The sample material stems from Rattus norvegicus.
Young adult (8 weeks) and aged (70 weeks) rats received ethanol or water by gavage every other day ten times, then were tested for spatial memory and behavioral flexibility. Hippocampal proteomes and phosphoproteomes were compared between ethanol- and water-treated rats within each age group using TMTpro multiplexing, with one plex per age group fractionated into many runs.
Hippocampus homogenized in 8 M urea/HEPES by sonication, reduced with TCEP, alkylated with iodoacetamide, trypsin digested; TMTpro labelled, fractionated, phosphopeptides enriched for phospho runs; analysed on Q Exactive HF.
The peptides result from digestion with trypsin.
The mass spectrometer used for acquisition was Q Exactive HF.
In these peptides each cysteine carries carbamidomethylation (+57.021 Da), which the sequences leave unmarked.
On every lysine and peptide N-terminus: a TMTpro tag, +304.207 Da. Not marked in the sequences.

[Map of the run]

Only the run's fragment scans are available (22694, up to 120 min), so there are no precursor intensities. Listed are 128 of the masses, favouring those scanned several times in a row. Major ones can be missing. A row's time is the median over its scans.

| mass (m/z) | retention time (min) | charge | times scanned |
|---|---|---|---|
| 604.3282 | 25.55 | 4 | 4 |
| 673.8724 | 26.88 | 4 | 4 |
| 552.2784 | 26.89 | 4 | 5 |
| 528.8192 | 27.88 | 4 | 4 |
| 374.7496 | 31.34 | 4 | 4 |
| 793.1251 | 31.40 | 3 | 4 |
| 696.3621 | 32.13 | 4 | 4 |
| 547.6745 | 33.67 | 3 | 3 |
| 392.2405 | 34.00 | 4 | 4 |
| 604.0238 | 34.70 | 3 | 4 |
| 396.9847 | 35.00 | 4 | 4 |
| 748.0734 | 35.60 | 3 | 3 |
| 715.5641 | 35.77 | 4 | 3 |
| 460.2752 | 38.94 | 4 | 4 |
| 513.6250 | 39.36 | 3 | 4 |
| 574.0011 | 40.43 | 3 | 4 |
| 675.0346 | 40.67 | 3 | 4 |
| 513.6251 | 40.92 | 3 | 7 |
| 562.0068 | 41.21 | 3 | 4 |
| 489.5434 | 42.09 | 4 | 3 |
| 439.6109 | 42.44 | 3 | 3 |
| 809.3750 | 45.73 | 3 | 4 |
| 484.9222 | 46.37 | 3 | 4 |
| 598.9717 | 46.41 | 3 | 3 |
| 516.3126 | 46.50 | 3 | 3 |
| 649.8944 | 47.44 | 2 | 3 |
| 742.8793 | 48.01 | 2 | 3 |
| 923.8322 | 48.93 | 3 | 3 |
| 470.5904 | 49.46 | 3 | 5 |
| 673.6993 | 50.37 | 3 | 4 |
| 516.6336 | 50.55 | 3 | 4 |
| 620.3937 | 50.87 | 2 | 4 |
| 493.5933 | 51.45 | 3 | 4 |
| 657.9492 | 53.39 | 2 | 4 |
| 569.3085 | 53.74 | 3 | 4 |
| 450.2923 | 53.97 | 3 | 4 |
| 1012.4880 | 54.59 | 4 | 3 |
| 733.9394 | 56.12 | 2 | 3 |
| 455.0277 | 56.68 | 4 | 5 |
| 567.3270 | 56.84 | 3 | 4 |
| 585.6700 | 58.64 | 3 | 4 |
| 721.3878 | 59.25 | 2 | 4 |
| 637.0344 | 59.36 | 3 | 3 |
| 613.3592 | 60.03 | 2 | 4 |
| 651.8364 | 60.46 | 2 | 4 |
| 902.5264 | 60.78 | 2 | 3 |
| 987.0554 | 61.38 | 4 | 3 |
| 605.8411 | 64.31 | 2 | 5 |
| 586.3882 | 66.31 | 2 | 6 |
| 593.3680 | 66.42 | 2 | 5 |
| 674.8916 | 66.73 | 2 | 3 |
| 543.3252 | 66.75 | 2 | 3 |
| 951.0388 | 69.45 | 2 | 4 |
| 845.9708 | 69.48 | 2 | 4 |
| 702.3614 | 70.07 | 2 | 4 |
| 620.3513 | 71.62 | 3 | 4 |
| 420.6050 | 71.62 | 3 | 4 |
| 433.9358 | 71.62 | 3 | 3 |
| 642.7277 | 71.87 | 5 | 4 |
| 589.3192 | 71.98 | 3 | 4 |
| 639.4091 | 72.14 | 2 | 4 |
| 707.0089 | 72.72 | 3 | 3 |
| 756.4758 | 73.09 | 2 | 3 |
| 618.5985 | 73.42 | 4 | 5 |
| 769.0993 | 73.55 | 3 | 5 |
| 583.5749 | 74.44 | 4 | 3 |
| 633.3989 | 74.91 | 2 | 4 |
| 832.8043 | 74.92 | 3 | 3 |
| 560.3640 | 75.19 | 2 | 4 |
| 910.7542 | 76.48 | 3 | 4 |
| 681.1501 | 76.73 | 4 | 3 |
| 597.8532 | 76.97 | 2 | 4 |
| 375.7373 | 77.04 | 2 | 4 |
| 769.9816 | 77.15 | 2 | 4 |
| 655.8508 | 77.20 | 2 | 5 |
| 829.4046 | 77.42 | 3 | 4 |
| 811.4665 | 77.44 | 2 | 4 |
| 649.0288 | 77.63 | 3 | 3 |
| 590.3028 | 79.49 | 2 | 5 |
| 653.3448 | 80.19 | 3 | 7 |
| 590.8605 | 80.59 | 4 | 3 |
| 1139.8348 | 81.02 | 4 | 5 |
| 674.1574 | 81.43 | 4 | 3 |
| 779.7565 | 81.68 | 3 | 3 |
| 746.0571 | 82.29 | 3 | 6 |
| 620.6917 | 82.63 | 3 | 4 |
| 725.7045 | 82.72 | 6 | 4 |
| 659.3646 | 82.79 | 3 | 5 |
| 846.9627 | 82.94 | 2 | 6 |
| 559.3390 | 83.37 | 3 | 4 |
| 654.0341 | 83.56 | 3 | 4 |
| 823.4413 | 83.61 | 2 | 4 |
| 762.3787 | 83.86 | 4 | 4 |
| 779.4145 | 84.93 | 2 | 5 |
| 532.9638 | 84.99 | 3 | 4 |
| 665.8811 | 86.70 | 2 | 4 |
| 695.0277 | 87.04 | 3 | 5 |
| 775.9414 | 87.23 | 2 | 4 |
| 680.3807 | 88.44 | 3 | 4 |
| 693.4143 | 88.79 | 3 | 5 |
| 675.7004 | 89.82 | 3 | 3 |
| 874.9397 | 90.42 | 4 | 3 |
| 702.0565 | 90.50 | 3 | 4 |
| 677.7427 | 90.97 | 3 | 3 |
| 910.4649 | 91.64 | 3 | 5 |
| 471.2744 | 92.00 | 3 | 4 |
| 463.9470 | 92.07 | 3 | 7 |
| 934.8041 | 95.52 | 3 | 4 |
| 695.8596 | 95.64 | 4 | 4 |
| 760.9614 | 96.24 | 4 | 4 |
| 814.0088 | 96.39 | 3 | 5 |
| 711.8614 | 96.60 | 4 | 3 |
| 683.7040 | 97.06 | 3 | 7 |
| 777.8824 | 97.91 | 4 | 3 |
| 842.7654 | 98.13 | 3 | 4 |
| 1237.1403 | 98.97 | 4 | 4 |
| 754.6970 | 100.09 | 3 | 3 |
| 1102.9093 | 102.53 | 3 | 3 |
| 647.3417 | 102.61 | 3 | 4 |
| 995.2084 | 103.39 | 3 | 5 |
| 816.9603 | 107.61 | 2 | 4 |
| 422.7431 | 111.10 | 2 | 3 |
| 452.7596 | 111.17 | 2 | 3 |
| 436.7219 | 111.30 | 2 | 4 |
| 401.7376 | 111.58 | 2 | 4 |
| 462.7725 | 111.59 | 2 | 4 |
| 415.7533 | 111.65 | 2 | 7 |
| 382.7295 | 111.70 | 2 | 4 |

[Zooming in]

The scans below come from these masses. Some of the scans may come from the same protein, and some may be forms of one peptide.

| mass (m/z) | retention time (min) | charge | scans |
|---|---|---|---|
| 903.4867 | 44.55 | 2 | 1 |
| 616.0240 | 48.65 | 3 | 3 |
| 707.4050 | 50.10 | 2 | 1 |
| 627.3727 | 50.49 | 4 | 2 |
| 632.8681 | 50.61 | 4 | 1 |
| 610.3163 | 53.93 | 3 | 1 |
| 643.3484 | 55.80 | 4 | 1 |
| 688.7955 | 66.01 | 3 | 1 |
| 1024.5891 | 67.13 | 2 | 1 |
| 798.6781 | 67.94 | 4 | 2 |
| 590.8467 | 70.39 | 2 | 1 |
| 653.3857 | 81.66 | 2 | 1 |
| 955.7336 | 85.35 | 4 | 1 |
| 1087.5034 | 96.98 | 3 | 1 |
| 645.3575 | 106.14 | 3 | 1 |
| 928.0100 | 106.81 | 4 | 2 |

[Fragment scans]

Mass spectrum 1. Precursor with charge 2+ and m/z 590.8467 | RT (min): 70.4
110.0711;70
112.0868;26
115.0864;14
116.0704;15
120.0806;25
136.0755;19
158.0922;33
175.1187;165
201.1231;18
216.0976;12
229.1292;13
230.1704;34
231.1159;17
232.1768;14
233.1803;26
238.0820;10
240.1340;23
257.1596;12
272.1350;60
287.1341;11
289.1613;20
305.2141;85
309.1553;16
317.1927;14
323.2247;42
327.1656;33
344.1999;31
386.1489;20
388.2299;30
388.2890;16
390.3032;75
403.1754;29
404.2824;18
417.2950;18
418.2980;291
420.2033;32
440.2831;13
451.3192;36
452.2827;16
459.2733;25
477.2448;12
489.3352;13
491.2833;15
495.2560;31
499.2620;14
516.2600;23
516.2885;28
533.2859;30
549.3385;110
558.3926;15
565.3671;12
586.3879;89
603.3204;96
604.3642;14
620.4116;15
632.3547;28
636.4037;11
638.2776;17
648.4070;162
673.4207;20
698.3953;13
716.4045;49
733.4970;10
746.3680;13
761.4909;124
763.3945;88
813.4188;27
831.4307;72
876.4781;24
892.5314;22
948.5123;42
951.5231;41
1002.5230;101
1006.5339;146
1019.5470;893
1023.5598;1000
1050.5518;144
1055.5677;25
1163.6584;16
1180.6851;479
Peaks accounted for:
y1 +R: 175.1187
y2 +N: 289.1613
y3 +M: 420.2033
y4 +L: 533.2859
y5 +V: 632.3547
y6 +M: 763.3945
b1 +I: 418.2980
b2 +M: 549.3385
b3 +V: 648.4070
b4 +L: 761.4909
b5 +M: 892.5314
y1-NH3: 158.0922
y2-NH3: 272.1350
y3-NH3: 403.1754
y4-NH3: 516.2600
y6-NH3: 746.3680
a1: 390.3032
a3: 620.4116
a4: 733.4970
precursor: 1180.6851
int MVL: 344.1999
imm. R-NH3: 112.0868
tag ion: 305.2141
First choice: IMVLMNR (0.99)
From: Trafficking protein particle complex subunit 12 (Trappc12, D3ZE49)

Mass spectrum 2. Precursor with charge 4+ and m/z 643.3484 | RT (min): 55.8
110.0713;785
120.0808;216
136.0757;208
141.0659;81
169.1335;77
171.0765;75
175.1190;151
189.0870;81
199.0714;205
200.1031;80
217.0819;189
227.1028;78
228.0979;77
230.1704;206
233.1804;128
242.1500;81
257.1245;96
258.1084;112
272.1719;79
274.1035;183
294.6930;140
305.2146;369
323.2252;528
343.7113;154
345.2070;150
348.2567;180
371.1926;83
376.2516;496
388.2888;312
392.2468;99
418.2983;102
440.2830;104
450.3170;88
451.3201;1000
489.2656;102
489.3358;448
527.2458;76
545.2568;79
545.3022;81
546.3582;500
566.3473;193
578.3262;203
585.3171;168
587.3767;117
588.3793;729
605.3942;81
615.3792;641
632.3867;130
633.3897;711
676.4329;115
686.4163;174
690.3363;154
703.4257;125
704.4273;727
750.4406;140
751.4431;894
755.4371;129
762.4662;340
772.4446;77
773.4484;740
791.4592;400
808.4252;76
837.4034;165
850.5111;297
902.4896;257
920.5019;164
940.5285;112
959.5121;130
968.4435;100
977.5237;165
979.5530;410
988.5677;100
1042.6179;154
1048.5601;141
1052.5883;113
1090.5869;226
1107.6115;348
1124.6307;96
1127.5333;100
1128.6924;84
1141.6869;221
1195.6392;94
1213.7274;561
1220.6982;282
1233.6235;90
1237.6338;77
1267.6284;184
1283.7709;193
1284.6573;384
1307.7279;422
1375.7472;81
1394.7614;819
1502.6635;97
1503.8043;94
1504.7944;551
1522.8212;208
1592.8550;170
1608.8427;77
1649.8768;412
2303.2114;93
Peaks accounted for:
y1 +K: 451.3201
y2 +H: 588.3793
y2++: 294.6930
y3 +Y: 751.4431
y4 +V: 850.5111
y5 +E: 979.5530
y6 +Q: 1107.6115
y7 +L: 1220.6982
y8 +S: 1307.7279
y9 +S: 1394.7614
y10 +Q: 1522.8212
b1 +A: 376.2516
b2 +I: 489.3358
b3 +G: 546.3582
b4 +S: 633.3897
b5 +A: 704.4273
b6 +S: 791.4592
b7 +E: 920.5019
b8 +G: 977.5237
b9 +A: 1048.5601
y6-NH3: 1090.5869
y6-H2O++: 545.3022
b4-H2O: 615.3792
b5-H2O: 686.4163
b6-H2O: 773.4484
b7-H2O: 902.4896
b8-H2O: 959.5121
a1: 348.2567
a4: 605.3942
a5: 676.4329
int SE-CO: 189.0870
int SE-H2O: 199.0714
int AQ: 200.1031
int SE: 217.0819
int LQ: 242.1500
int GAQ: 257.1245
int QE: 258.1084
int SEG: 274.1035
int LQE: 371.1926
imm. H: 110.0713
imm. Y: 136.0757
tag ion: 305.2146
First choice: AIGSASEGAQSSLQEVYHK (0.99)
From: Proteasome subunit alpha type-5 (Psma5, P34064)

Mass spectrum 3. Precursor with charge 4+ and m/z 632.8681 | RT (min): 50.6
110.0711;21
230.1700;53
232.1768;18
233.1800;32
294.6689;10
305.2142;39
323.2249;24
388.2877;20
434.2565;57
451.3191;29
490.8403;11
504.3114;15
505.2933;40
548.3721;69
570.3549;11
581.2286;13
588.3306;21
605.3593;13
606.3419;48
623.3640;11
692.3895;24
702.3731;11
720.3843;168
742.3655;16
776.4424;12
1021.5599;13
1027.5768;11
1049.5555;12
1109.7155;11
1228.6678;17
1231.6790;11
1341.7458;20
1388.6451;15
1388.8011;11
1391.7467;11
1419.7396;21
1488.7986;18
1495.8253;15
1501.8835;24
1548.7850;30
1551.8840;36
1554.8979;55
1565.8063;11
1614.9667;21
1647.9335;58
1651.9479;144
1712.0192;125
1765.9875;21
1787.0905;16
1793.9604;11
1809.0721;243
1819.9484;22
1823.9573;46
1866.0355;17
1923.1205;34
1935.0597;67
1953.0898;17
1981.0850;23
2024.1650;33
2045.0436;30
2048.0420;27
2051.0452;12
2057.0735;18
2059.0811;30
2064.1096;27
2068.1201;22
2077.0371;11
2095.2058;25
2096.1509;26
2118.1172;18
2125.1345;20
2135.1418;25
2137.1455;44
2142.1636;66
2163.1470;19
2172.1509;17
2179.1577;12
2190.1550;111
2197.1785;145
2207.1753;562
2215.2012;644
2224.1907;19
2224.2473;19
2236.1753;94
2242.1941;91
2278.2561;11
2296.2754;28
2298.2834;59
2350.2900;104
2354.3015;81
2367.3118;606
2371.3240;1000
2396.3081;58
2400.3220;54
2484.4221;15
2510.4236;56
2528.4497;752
Peaks accounted for:
y1 +K: 451.3191
y2 +P: 548.3721
y3++ +K: 490.8403
y4 +E: 1109.7155
y6 +QE[+21.9819]: 1388.8011
y7 +I: 1501.8835
y8 +I: 1614.9667
y9 +P: 1712.0192
y10 +P: 1809.0721
y11 +N: 1923.1205
y12 +T: 2024.1650
y13 +A: 2095.2058
b1 +E: 434.2565
b2 +A: 505.2933
b3 +T: 606.3419
b4 +N: 720.3843
b7 +PPI: 1027.5768
b10 +IQE[+21.9819]: 1419.7396
b11 +E: 1548.7850
b12 +K: 1981.0850
b3-H2O: 588.3306
b4-H2O: 702.3731
a4: 692.3895
a10: 1391.7467
a12: 1953.0898
precursor: 2528.4497
tag ion: 305.2142
First choice: EATNPPIIQEEKPK with a sodium ion in place of a proton (+21.982 Da); the site is not settled (0.90)
From: Protein disulfide-isomerase A3 (Pdia3, P11598)

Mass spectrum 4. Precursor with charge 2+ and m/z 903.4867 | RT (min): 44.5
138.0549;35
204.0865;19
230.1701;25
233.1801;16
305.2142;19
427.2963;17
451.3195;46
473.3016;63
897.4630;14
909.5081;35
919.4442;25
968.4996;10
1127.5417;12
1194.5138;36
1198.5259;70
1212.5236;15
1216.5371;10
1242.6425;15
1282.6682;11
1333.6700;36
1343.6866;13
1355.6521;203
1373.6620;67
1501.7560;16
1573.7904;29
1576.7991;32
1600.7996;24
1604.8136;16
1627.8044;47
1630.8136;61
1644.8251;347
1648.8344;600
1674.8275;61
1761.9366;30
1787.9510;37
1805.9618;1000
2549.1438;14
Peaks accounted for: none made
First choice: no reliable match

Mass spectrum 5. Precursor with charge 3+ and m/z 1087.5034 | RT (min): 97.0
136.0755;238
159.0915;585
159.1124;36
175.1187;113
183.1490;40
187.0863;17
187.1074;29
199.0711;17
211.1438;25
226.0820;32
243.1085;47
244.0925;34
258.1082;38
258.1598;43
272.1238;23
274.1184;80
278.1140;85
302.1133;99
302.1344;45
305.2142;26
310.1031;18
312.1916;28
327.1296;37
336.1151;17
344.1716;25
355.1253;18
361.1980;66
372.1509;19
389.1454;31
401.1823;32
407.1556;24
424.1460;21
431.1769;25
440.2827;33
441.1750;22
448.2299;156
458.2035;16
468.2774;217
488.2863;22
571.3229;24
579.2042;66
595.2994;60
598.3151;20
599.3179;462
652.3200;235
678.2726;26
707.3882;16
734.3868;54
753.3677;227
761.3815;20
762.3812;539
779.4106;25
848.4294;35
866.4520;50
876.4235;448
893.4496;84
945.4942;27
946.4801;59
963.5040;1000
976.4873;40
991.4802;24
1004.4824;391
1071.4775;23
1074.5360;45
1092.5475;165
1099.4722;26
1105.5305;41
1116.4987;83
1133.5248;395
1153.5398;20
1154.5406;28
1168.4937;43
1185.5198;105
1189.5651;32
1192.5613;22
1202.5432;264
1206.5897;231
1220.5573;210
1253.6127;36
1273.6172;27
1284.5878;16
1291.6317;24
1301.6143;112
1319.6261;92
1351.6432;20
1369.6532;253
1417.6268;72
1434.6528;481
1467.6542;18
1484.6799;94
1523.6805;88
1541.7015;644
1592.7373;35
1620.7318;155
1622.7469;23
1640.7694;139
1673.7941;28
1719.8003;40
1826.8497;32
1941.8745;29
Peaks accounted for:
y1 +R: 175.1187
y2 +W: 361.1980
y3 +S: 448.2299
y4 +F: 595.2994
y5 +G: 652.3200
y6 +T: 753.3677
y7 +L: 866.4520
y8 +P: 963.5040
y9 +E: 1092.5475
y10 +N: 1206.5897
y11 +Y: 1369.6532
y12 +D: 1484.6799
y13 +G: 1541.7015
y14 +V: 1640.7694
y15 +W: 1826.8497
y16 +D: 1941.8745
b1 +Y: 468.2774
b2 +M: 599.3179
b3 +Y: 762.3812
b4 +N: 876.4235
b5 +Q: 1004.4824
b6 +E: 1133.5248
b7 +S: 1220.5573
b8 +V: 1319.6261
b9 +D: 1434.6528
b10 +W: 1620.7318
b11 +V: 1719.8003
y2-NH3: 344.1716
y8-H2O: 945.4942
y8-NH3: 946.4801
y9-H2O: 1074.5360
y10-NH3: 1189.5651
y11-H2O: 1351.6432
y12-NH3: 1467.6542
y13-H2O: 1523.6805
y14-H2O: 1622.7469
b6-NH3: 1116.4987
b7-H2O: 1202.5432
b8-H2O: 1301.6143
b9-NH3: 1417.6268
a1: 440.2827
a2: 571.3229
a3: 734.3868
a4: 848.4294
a5: 976.4873
a6: 1105.5305
a7: 1192.5613
a8: 1291.6317
a10: 1592.7373
int SV-CO: 159.1124
int PL-CO: 183.1490
int SV: 187.1074
int PL: 211.1438
int NE-H2O: 226.0820
int NQ: 243.1085
int NE: 244.0925
int QE: 258.1082
int VGD: 272.1238
int SW: 274.1184
int YN: 278.1140
int DW: 302.1133
int SVD: 302.1344
int PLT: 312.1916
int NQE: 372.1509
int YNE-H2O: 389.1454
int VDW: 401.1823
int YNE: 407.1556
int ESVD: 431.1769
int DWVG: 458.2035
imm. Y: 136.0755
imm. W: 159.0915
tag ion: 305.2142
First choice: YMYNQESVDWVGDYNEPLTGFSWR (0.99)
From: Atlastin-1 (Atl1, Q6PST4)

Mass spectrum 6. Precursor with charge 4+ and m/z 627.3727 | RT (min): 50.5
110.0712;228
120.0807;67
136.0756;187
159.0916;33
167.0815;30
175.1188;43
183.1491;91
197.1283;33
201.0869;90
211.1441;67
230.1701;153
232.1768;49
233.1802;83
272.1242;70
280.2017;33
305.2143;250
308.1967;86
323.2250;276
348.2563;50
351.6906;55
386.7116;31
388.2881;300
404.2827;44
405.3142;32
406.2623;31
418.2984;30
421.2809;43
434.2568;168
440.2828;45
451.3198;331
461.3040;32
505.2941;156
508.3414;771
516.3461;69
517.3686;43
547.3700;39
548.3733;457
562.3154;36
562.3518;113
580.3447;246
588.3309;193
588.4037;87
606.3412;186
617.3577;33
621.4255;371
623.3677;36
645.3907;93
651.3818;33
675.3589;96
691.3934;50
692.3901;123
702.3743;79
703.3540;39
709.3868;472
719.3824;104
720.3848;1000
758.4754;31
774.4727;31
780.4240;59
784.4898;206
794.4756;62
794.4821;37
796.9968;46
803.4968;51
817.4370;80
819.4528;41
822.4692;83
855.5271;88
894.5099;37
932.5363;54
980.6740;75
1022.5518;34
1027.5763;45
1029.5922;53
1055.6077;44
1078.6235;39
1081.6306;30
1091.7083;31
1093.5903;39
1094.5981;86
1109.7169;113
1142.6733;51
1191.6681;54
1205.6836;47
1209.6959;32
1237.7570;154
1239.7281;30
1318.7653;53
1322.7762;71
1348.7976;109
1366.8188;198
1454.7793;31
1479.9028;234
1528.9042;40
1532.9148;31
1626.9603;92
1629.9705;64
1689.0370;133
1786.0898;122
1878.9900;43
Relative to scan 3, this peptide measures about 21.98 Da lighter. Recurring here: scan 3's b1, b2, b3, b4, b7, y1, y2 and y4. Moved by the same mass: scan 3's y6 to 1366.8188, y7 to 1479.9028.
Peaks accounted for:
y1 +K: 451.3198
y2 +P: 548.3733
y3 +K: 980.6740
y4 +E: 1109.7169
y6 +QE: 1366.8188
y7 +I: 1479.9028
y8++ +I: 796.9968
b1 +E: 434.2568
b2 +A: 505.2941
b3 +T: 606.3412
b4 +N: 720.3848
b5 +P: 817.4370
b7 +PI: 1027.5763
y4-H2O: 1091.7083
y6-H2O: 1348.7976
b3-H2O: 588.3309
b4-H2O: 702.3743
b4-NH3: 703.3540
a1: 406.2623
a4: 692.3901
int PPI: 308.1967
int PPII: 421.2809
int EEK: 691.3934
int QEEK: 819.4528
tag ion: 305.2143
First choice: EATNPPIIQEEKPK (0.99)
From: Protein disulfide-isomerase A3 (Pdia3, P11598)

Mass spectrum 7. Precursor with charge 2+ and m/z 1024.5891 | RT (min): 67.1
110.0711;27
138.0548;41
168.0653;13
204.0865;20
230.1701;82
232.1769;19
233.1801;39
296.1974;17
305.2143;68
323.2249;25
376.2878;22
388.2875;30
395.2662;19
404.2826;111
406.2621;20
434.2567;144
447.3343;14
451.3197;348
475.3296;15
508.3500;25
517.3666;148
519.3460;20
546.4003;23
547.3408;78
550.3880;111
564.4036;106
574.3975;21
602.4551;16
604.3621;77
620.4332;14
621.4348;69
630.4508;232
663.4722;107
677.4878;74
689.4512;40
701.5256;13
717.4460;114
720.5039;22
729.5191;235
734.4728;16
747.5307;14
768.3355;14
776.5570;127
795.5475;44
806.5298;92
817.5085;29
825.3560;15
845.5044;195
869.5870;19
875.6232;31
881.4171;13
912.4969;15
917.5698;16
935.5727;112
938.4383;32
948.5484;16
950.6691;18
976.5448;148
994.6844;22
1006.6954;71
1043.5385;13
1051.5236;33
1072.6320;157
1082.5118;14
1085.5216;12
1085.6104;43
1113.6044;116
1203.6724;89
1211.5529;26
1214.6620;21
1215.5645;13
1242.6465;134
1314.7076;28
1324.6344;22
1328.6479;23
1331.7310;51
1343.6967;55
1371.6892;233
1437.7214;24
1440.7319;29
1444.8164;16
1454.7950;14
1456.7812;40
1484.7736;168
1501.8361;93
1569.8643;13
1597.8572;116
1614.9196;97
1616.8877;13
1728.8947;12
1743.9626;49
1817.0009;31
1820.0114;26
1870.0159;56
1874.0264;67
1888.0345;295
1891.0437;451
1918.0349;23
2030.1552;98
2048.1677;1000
Peaks accounted for:
y1 +K: 451.3197
y2 +L: 564.4036
y3 +L: 677.4878
y4 +E: 806.5298
y5 +E: 935.5727
y6 +H: 1072.6320
y7 +M: 1203.6724
y8 +Q: 1331.7310
y9 +L: 1444.8164
y10 +G: 1501.8361
y11 +I: 1614.9196
b1 +E: 434.2567
b2 +I: 547.3408
b3 +G: 604.3621
b4 +L: 717.4460
b5 +Q: 845.5044
b6 +M: 976.5448
b7 +H: 1113.6044
b8 +E: 1242.6465
b9 +E: 1371.6892
b10 +L: 1484.7736
b11 +L: 1597.8572
y5-H2O: 917.5698
y8-NH3: 1314.7076
a1: 406.2621
a2: 519.3460
a4: 689.4512
a5: 817.5085
a6: 948.5484
a7: 1085.6104
a9: 1343.6967
a10: 1456.7812
a11: 1569.8643
precursor: 2048.1677
imm. H: 110.0711
tag ion: 305.2143
First choice: EIGLQMHEELLK (0.99)
From: SLIT-ROBO Rho GTPase activating protein 3 (Srgap3, A0A8I6GHT9)

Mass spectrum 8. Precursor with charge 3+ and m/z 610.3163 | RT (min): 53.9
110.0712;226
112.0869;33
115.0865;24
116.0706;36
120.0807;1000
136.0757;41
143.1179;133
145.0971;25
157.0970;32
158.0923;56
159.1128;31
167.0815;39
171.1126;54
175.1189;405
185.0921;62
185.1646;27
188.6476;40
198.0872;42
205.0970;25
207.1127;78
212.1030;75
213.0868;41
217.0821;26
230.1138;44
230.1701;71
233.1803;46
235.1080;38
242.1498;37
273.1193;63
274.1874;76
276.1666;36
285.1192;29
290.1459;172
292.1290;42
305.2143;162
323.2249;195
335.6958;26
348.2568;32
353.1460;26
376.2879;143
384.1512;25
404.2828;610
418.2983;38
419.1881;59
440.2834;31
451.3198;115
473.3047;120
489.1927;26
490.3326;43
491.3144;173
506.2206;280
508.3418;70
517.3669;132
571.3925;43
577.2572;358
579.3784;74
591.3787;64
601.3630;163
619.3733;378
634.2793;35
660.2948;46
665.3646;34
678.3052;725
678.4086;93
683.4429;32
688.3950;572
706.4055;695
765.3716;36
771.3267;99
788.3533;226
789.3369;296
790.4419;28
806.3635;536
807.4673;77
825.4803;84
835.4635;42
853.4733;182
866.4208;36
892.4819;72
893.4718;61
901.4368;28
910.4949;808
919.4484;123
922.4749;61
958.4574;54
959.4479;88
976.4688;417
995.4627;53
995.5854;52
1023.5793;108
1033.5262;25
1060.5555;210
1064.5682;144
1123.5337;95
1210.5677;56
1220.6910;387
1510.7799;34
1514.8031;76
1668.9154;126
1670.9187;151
Peaks accounted for:
y1 +R: 175.1189
y2 +D: 290.1459
y3 +E: 419.1881
y4 +S: 506.2206
y5 +A: 577.2572
y6 +T: 678.3052
y7 +Q: 806.3635
y8 +L: 919.4484
y9 +G: 976.4688
y10 +F: 1123.5337
y11 +S: 1210.5677
b1 +V: 404.2828
b2 +S: 491.3144
b3 +Q: 619.3733
b4 +S: 706.4055
b5 +F: 853.4733
b6 +G: 910.4949
b7 +L: 1023.5793
y1-NH3: 158.0923
y2-NH3: 273.1193
y4-NH3: 489.1927
y6-H2O: 660.2948
y7-H2O: 788.3533
y7-NH3: 789.3369
y8-H2O: 901.4368
y9-H2O: 958.4574
y9-NH3: 959.4479
b2-H2O: 473.3047
b3-H2O: 601.3630
b4-H2O: 688.3950
b5-H2O: 835.4635
b6-H2O: 892.4819
b6-NH3: 893.4718
a1: 376.2879
a3: 591.3787
a4: 678.4086
a5: 825.4803
a7: 995.5854
int GL-CO: 143.1179
int GL: 171.1126
int FG: 205.0970
int SF-CO: 207.1127
int QT-H2O: 212.1030
int SE: 217.0821
int QT: 230.1138
int SF: 235.1080
int LQ: 242.1498
int SFG: 292.1290
imm. R-NH3: 112.0869
imm. F: 120.0807
tag ion: 305.2143
First choice: VSQSFGLQTASEDR (0.99)
From: Vacuolar protein sorting 13 homolog D (Vps13d, A0A8I6GHP9)

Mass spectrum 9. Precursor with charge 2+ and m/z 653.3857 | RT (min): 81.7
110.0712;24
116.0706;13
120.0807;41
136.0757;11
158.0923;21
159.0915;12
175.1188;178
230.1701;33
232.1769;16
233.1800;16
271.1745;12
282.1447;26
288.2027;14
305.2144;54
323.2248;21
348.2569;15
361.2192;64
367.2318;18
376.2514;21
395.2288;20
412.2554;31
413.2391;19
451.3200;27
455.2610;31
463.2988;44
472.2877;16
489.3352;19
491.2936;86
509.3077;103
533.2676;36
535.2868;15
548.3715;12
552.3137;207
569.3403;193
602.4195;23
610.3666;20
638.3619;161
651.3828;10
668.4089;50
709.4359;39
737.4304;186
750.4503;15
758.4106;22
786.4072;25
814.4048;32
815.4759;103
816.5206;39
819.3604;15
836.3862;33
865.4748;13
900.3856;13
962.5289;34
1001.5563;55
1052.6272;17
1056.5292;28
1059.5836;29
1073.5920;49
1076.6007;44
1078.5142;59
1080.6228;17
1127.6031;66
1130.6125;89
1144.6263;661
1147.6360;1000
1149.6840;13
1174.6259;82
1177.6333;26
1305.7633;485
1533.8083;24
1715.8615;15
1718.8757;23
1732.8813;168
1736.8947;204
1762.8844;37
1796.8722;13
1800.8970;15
Peaks accounted for:
y1 +R: 175.1188
y2 +L: 288.2027
y4 +PS: 472.2877
y5 +P: 569.3403
y6 +V: 668.4089
y7 +F: 815.4759
b1 +W: 491.2936
b2 +F: 638.3619
b3 +V: 737.4304
y1-NH3: 158.0923
y2-NH3: 271.1745
y4-NH3: 455.2610
y5-NH3: 552.3137
y6-NH3: 651.3828
a1: 463.2988
a2: 610.3666
a3: 709.4359
precursor: 1305.7633
int PPS: 282.1447
int PPSL: 395.2288
imm. F: 120.0807
imm. W: 159.0915
tag ion: 305.2144
First choice: WFVPPSLR (0.99)
From: Glutamate decarboxylase 2 (Gad2, Q05683) (or a close relative)

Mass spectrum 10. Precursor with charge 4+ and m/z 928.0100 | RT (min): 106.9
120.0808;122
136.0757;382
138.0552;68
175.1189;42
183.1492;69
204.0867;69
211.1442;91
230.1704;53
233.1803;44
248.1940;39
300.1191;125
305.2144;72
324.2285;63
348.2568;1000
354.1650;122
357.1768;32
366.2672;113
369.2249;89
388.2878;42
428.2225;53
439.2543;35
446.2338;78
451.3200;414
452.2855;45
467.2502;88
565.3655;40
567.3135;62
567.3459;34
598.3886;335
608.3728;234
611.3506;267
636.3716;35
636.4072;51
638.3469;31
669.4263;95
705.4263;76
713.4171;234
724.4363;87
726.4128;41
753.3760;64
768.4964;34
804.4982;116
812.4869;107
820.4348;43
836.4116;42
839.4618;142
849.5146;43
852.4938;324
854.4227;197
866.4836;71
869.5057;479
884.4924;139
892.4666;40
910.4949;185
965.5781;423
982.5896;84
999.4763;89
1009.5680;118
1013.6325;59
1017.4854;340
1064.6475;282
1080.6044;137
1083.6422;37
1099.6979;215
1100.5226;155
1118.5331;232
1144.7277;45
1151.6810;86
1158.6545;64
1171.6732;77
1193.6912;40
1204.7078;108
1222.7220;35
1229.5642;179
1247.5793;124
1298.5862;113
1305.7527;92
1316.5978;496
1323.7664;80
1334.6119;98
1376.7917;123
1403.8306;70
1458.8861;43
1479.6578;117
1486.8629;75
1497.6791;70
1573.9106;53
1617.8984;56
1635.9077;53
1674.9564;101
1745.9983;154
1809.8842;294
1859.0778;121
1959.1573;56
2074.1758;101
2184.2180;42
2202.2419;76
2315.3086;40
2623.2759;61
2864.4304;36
Peaks accounted for:
y1 +K: 451.3200
y2 +C: 611.3506
y3 +I: 724.4363
y4 +D: 839.4618
y5 +A: 910.4949
y6 +V: 1009.5680
y7 +A: 1080.6044
y8 +L: 1193.6912
y10 +PL: 1403.8306
b3 +GFV: 608.3728
b4 +P: 705.4263
b5 +F: 852.4938
b6 +L: 965.5781
b7 +V: 1064.6475
b8 +S: 1151.6810
b9 +A: 1222.7220
b10 +T: 1323.7664
b9-H2O: 1204.7078
b10-H2O: 1305.7527
b11-H2O: 1376.7917
b14-H2O: 1635.9077
int PLL: 324.2285
int AVAD: 357.1768
int DPLL: 439.2543
imm. F: 120.0808
imm. Y: 136.0757
tag ion: 305.2144
First choice: GFVPFLVSATAGTTVYGAFDPLLAVADICK (0.99)
From: Glutamate decarboxylase 2 (Gad2, Q05683)

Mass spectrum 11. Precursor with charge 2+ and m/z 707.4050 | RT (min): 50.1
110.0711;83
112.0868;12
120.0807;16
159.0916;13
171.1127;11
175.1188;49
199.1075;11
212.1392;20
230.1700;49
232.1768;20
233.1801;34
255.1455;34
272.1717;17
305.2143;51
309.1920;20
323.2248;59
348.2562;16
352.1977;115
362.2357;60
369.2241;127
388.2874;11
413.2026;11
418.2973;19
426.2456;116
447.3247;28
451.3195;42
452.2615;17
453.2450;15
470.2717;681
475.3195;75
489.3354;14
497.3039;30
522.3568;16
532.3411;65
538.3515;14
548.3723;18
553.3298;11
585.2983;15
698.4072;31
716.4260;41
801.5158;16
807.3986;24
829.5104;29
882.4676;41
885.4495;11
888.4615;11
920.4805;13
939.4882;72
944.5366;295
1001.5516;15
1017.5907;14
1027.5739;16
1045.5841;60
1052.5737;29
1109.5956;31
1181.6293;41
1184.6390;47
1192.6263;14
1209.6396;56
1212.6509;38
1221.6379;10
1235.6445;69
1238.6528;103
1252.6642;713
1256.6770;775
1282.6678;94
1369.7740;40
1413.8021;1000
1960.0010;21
Peaks accounted for:
y1 +R: 175.1188
y2 +P: 272.1717
y3 +P: 369.2241
y4 +T: 470.2717
y5 +D: 585.2983
y8 +PSI: 882.4676
y9 +G: 939.4882
y10 +L: 1052.5737
b1 +G: 362.2357
b2 +L: 475.3195
b3 +G: 532.3411
b5 +PS: 716.4260
b6 +I: 829.5104
b7 +D: 944.5366
b8 +T: 1045.5841
y2-NH3: 255.1455
y3-NH3: 352.1977
y4-H2O: 452.2615
y4-NH3: 453.2450
b8-H2O: 1027.5739
a2: 447.3247
a6: 801.5158
a8: 1017.5907
precursor: 1413.8021
int PSID: 413.2026
imm. R-NH3: 112.0868
tag ion: 305.2143
First choice: GLGPSIDTPPR (0.99)
From: SLIT-ROBO Rho GTPase activating protein 3 (Srgap3, A0A8I6GHT9)

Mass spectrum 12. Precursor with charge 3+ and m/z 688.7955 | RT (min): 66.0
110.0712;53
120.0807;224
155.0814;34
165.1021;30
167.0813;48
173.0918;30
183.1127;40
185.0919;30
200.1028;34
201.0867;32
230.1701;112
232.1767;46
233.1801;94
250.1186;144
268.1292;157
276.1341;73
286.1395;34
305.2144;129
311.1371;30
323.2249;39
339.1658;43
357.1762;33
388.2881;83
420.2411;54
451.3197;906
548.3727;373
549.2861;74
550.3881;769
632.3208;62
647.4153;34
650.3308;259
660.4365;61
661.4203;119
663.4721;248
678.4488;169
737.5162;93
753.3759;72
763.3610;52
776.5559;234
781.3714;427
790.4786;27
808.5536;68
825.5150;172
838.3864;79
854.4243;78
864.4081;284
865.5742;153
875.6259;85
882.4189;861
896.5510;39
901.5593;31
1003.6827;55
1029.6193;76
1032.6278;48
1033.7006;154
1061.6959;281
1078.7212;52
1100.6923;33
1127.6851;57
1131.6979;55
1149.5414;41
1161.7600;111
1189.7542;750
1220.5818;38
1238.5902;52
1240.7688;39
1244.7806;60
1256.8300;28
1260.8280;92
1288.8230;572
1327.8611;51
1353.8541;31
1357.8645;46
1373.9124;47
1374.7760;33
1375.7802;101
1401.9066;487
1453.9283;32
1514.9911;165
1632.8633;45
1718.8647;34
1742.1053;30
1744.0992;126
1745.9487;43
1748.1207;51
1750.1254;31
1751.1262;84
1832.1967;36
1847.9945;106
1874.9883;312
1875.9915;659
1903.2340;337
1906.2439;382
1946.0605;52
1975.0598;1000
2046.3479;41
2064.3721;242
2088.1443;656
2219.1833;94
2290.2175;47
Peaks accounted for:
y1 +K: 451.3197
y2 +V: 550.3881
y3 +I: 663.4721
y4 +L: 776.5559
y5 +V: 875.6259
y6 +Q: 1003.6827
y9 +GPV: 1256.8300
y10 +A: 1327.8611
b1 +K: 737.5162
b2 +A: 808.5536
b3 +G: 865.5742
b5 +PV: 1061.6959
b6 +Q: 1189.7542
b7 +V: 1288.8230
b8 +L: 1401.9066
b9 +I: 1514.9911
a5: 1033.7006
a6: 1161.7600
a7: 1260.8280
a8: 1373.9124
precursor: 2064.3721
tag ion: 305.2144
First choice: KAGPVQVLIVK (0.99)
From: Atlastin-1 (Atl1, Q6PST4)

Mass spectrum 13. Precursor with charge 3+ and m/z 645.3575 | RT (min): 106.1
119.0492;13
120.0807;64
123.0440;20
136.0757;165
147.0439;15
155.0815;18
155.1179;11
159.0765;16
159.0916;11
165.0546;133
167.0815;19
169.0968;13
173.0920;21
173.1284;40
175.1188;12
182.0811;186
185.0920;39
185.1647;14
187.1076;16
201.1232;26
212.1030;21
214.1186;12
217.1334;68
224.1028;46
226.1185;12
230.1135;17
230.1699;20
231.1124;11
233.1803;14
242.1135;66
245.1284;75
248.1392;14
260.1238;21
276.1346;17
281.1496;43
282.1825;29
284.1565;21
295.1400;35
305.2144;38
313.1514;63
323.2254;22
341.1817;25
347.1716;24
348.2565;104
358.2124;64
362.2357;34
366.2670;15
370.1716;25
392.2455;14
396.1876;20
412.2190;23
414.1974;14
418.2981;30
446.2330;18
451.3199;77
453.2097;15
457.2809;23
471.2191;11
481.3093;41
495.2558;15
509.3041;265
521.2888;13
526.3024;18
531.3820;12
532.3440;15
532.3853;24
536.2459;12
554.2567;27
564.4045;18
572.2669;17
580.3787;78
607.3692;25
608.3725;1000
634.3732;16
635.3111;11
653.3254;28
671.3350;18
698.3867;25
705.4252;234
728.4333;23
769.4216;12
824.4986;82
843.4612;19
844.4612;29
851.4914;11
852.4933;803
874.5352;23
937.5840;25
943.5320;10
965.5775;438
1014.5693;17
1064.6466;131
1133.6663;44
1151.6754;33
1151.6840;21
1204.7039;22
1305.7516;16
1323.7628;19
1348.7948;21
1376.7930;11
Against scan 10, this peptide measures about 1774.96 Da lighter. Recurring here: scan 10's b3, b4, b5, b6, b7, b8 and b10.
Peaks accounted for:
y1 +Y: 182.0811
y2 +V: 281.1496
b1 +G: 362.2357
b2 +F: 509.3041
b3 +V: 608.3725
b4 +P: 705.4252
b5 +F: 852.4933
b6 +L: 965.5775
b7 +V: 1064.6466
b8 +S: 1151.6754
b10 +AT: 1323.7628
b8-H2O: 1133.6663
b9-H2O: 1204.7039
b10-H2O: 1305.7516
b11-H2O: 1376.7930
a2: 481.3093
a3: 580.3787
a5: 824.4986
a6: 937.5840
int AT-H2O: 155.0815
int SA: 159.0765
int VS-H2O: 169.0968
int AT: 173.0920
int TV-CO: 173.1284
int VS: 187.1076
int TV: 201.1232
int TAG-H2O: 212.1030
int PF-CO: 217.1334
int TAG: 230.1135
int SAT-H2O: 242.1135
int PF: 245.1284
int SAT: 260.1238
int PFL: 358.2124
int VPFL: 457.2809
imm. F: 120.0807
imm. Y: 136.0757
tag ion: 305.2144
First choice: GFVPFLVSATAGTTVY (0.99)
From: Glutamate decarboxylase 2 (Gad2, Q05683)

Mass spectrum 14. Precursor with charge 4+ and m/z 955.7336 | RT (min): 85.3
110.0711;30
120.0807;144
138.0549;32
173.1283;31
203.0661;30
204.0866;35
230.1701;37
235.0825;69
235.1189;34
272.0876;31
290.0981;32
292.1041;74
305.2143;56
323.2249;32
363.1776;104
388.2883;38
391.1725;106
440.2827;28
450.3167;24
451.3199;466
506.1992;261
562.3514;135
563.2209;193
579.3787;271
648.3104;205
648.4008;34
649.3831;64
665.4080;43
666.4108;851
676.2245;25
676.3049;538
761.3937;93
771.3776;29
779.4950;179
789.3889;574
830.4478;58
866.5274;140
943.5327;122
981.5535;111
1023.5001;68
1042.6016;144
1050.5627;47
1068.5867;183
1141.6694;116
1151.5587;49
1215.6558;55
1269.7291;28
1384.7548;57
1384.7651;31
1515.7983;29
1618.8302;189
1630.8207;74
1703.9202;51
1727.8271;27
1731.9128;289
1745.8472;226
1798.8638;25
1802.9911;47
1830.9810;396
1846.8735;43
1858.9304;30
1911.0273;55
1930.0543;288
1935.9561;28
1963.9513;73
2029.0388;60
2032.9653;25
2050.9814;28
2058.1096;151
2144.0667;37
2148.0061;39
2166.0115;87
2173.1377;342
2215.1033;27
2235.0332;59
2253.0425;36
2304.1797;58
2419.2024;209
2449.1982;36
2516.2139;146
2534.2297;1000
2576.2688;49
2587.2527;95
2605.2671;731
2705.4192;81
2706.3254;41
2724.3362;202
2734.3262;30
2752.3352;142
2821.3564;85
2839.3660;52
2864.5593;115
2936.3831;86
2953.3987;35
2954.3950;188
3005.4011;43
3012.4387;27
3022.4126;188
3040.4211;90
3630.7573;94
Peaks accounted for:
y1 +K: 451.3199
y2 +Q: 579.3787
y3 +S: 666.4108
y4 +L: 779.4950
y5 +S: 866.5274
y6 +D: 981.5535
y7 +S: 1068.5867
y8 +F: 1215.6558
b12: 1618.8302
b13 +I: 1731.9128
b14 +V: 1830.9810
b15 +V: 1930.0543
b16 +Q: 2058.1096
b17 +D: 2173.1377
b18 +M: 2304.1797
b19 +D: 2419.2024
b20 +D: 2534.2297
b21 +A: 2605.2671
b22 +F: 2752.3352
b23 +S: 2839.3660
b24 +D: 2954.3950
y2-NH3: 562.3514
y3-H2O: 648.4008
y3-NH3: 649.3831
b20-H2O: 2516.2139
b21-H2O: 2587.2527
b22-H2O: 2734.3262
b23-H2O: 2821.3564
b24-H2O: 2936.3831
a13: 1703.9202
a14: 1802.9911
a22: 2724.3362
int SD: 203.0661
int PH: 235.1189
int SDS-H2O: 272.0876
int SDS: 290.0981
int PHQ: 363.1776
imm. H: 110.0711
imm. F: 120.0807
tag ion: 305.2143
First choice: HN[-17.0265]GVDGLIPHQYIVVQDMDDAFSDSLSQK (0.40); alternatively HNGVDGLIPHQ[-17.0265]YIVVQDMDDAFSDSLSQK (0.25); alternatively other (0.35)
Same sequence; the site is what is uncertain.
From: SLIT-ROBO Rho GTPase activating protein 3 (Srgap3, A0A8I6GHT9), if the peptide is right

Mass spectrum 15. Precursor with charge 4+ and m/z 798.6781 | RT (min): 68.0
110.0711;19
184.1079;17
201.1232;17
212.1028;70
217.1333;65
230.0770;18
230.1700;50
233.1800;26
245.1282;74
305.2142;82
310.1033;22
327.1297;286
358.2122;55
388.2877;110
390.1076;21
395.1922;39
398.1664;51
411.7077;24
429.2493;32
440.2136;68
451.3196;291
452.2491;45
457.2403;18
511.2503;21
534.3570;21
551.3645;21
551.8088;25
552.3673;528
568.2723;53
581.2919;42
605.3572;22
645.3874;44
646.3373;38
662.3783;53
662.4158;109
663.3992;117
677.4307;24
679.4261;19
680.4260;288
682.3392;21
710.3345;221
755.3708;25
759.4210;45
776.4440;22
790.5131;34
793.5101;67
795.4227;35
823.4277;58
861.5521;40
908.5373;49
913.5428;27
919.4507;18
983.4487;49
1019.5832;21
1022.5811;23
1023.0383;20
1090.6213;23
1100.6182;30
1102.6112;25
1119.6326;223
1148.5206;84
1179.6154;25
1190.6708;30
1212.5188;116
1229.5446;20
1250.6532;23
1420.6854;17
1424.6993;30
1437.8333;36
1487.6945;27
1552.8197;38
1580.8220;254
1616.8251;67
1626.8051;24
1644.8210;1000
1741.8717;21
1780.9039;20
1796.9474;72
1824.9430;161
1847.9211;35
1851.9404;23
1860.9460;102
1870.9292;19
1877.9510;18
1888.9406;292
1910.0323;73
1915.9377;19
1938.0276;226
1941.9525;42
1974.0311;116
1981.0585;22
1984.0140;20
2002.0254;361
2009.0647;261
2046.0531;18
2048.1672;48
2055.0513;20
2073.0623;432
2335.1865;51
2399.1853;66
Peaks accounted for:
y1 +K: 451.3196
y2 +T: 552.3673
y3 +Q: 680.4260
y4 +L: 793.5101
y5 +D: 908.5373
y6 +N: 1022.5811
y7 +P: 1119.6326
y8 +A: 1190.6708
b1 +M[+15.9949]: 452.2491
b2 +E: 581.2919
b3 +E: 710.3345
b5 +IC: 983.4487
b8 +GGD: 1212.5188
b9 +K: 1644.8210
b10 +P: 1741.8717
b11 +F: 1888.9406
b12 +L: 2002.0254
b13 +A: 2073.0623
b16 +PND: 2399.1853
y2-H2O: 534.3570
y3-H2O: 662.4158
y3-NH3: 663.3992
y7-NH3: 1102.6112
y7-NH3++: 551.8088
b3-CH4SO: 646.3373
b4-CH4SO: 759.4210
b5-CH4SO: 919.4507
b8-CH4SO: 1148.5206
b9-CH4SO: 1580.8220
b9-H2O: 1626.8051
b11-CH4SO: 1824.9430
b11-H2O: 1870.9292
b12-CH4SO: 1938.0276
b12-H2O: 1984.0140
b13-CH4SO: 2009.0647
b13-H2O: 2055.0513
b16-CH4SO: 2335.1865
a3: 682.3392
a9: 1616.8251
a11: 1860.9460
a12: 1974.0311
int PN-CO: 184.1079
int PN: 212.1028
int PF-CO: 217.1333
int ND: 230.0770
int PF: 245.1282
int PND: 327.1297
int PFL: 358.2122
int CGGD: 390.1076
int APND: 398.1664
int PFLA: 429.2493
int PNDL: 440.2136
int PNDLQ: 568.2723
int GDK: 605.3572
int DKP: 645.3874
int GGDK: 662.3783
int KPF: 677.4307
int KPFL: 790.5131
tag ion: 305.2142
First choice: M[+15.9949]EEICGGDKPFLAPNDLQTK (0.99)
From: Atlastin-1 (Atl1, Q6PST4)

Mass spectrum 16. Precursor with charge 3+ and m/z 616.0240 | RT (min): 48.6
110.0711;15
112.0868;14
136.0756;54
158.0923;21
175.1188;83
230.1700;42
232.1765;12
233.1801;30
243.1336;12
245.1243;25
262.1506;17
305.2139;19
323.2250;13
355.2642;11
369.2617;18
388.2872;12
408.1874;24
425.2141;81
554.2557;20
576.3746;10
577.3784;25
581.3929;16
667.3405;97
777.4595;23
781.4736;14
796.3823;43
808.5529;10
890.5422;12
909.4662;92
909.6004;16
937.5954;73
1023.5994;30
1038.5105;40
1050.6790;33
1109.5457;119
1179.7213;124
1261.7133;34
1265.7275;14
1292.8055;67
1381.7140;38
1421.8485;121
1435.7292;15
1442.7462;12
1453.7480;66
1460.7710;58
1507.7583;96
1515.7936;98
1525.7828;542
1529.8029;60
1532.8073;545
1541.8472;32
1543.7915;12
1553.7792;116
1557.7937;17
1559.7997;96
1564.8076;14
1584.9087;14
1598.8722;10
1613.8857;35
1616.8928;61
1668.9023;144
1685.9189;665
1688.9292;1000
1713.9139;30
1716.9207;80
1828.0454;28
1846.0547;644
Peaks accounted for:
y1 +R: 175.1188
y2 +S: 262.1506
y3 +Y: 425.2141
y4 +E: 554.2557
y5 +L: 667.3405
y6 +E: 796.3823
y7 +I: 909.4662
y8 +E: 1038.5105
y9 +A: 1109.5457
b1++ +K: 369.2617
b2 +A: 808.5529
b3 +E: 937.5954
b4 +I: 1050.6790
b5 +E: 1179.7213
b6 +L: 1292.8055
b7 +E: 1421.8485
b8 +Y: 1584.9087
y1-NH3: 158.0923
y2-NH3: 245.1243
y3-NH3: 408.1874
a3: 909.6004
precursor: 1846.0547
imm. R-NH3: 112.0868
imm. Y: 136.0756
tag ion: 305.2139
First choice: KAEIELEYSR (0.99)
From: SLIT-ROBO Rho GTPase activating protein 3 (Srgap3, A0A8I6GHT9)

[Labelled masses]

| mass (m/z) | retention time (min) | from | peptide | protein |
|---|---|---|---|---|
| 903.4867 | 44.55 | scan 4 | no label | - |
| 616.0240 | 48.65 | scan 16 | KAEIELEYSR | Srgap3 |
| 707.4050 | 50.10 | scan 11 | GLGPSIDTPPR | Srgap3 |
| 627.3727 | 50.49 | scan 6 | EATNPPIIQEEKPK | Pdia3 |
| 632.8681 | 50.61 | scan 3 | EATNPPIIQEEKPK + a sodium ion in place of a proton (+21.982 Da) (site open) | Pdia3 |
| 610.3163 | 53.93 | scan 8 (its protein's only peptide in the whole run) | VSQSFGLQTASEDR | Vps13d (rests on one peptide) |
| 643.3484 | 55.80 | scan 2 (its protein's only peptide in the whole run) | AIGSASEGAQSSLQEVYHK | Psma5 (rests on one peptide) |
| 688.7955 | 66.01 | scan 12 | KAGPVQVLIVK | Atl1 |
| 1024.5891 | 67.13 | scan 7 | EIGLQMHEELLK | Srgap3 |
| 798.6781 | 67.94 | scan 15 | M[+15.9949]EEICGGDKPFLAPNDLQTK | Atl1 |
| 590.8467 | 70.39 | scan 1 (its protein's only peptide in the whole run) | IMVLMNR | Trappc12 (rests on one peptide) |
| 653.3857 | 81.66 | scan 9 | WFVPPSLR | Gad2 (or a close relative) |
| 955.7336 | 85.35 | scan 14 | HN[-17.0265]GVDGLIPHQYIVVQDMDDAFSDSLSQK (only a guess) | Srgap3, if the peptide is right |
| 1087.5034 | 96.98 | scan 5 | YMYNQESVDWVGDYNEPLTGFSWR | Atl1 |
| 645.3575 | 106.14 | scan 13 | GFVPFLVSATAGTTVY | Gad2 |
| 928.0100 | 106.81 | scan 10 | GFVPFLVSATAGTTVYGAFDPLLAVADICK | Gad2 |

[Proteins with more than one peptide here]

- Scans 5, 12 and 15: 3 peptides of Atlastin-1 (Atl1, Q6PST4). These scans cover residues 31-41, 90-113 and 371-390 of its 558 residues.
- Scans 7, 11 and 16: 3 peptides of SLIT-ROBO Rho GTPase activating protein 3 (Srgap3, A0A8I6GHT9). These scans cover residues 56-65, 144-155 and 883-893 of its 1104 residues. Scan 14 may belong here too.
- Scans 9, 10 and 13: 3 peptides of Glutamate decarboxylase 2 (Gad2, Q05683). These scans cover residues 326-355 and 507-514 of its 585 residues. 1 of the peptides could also come from a close relative.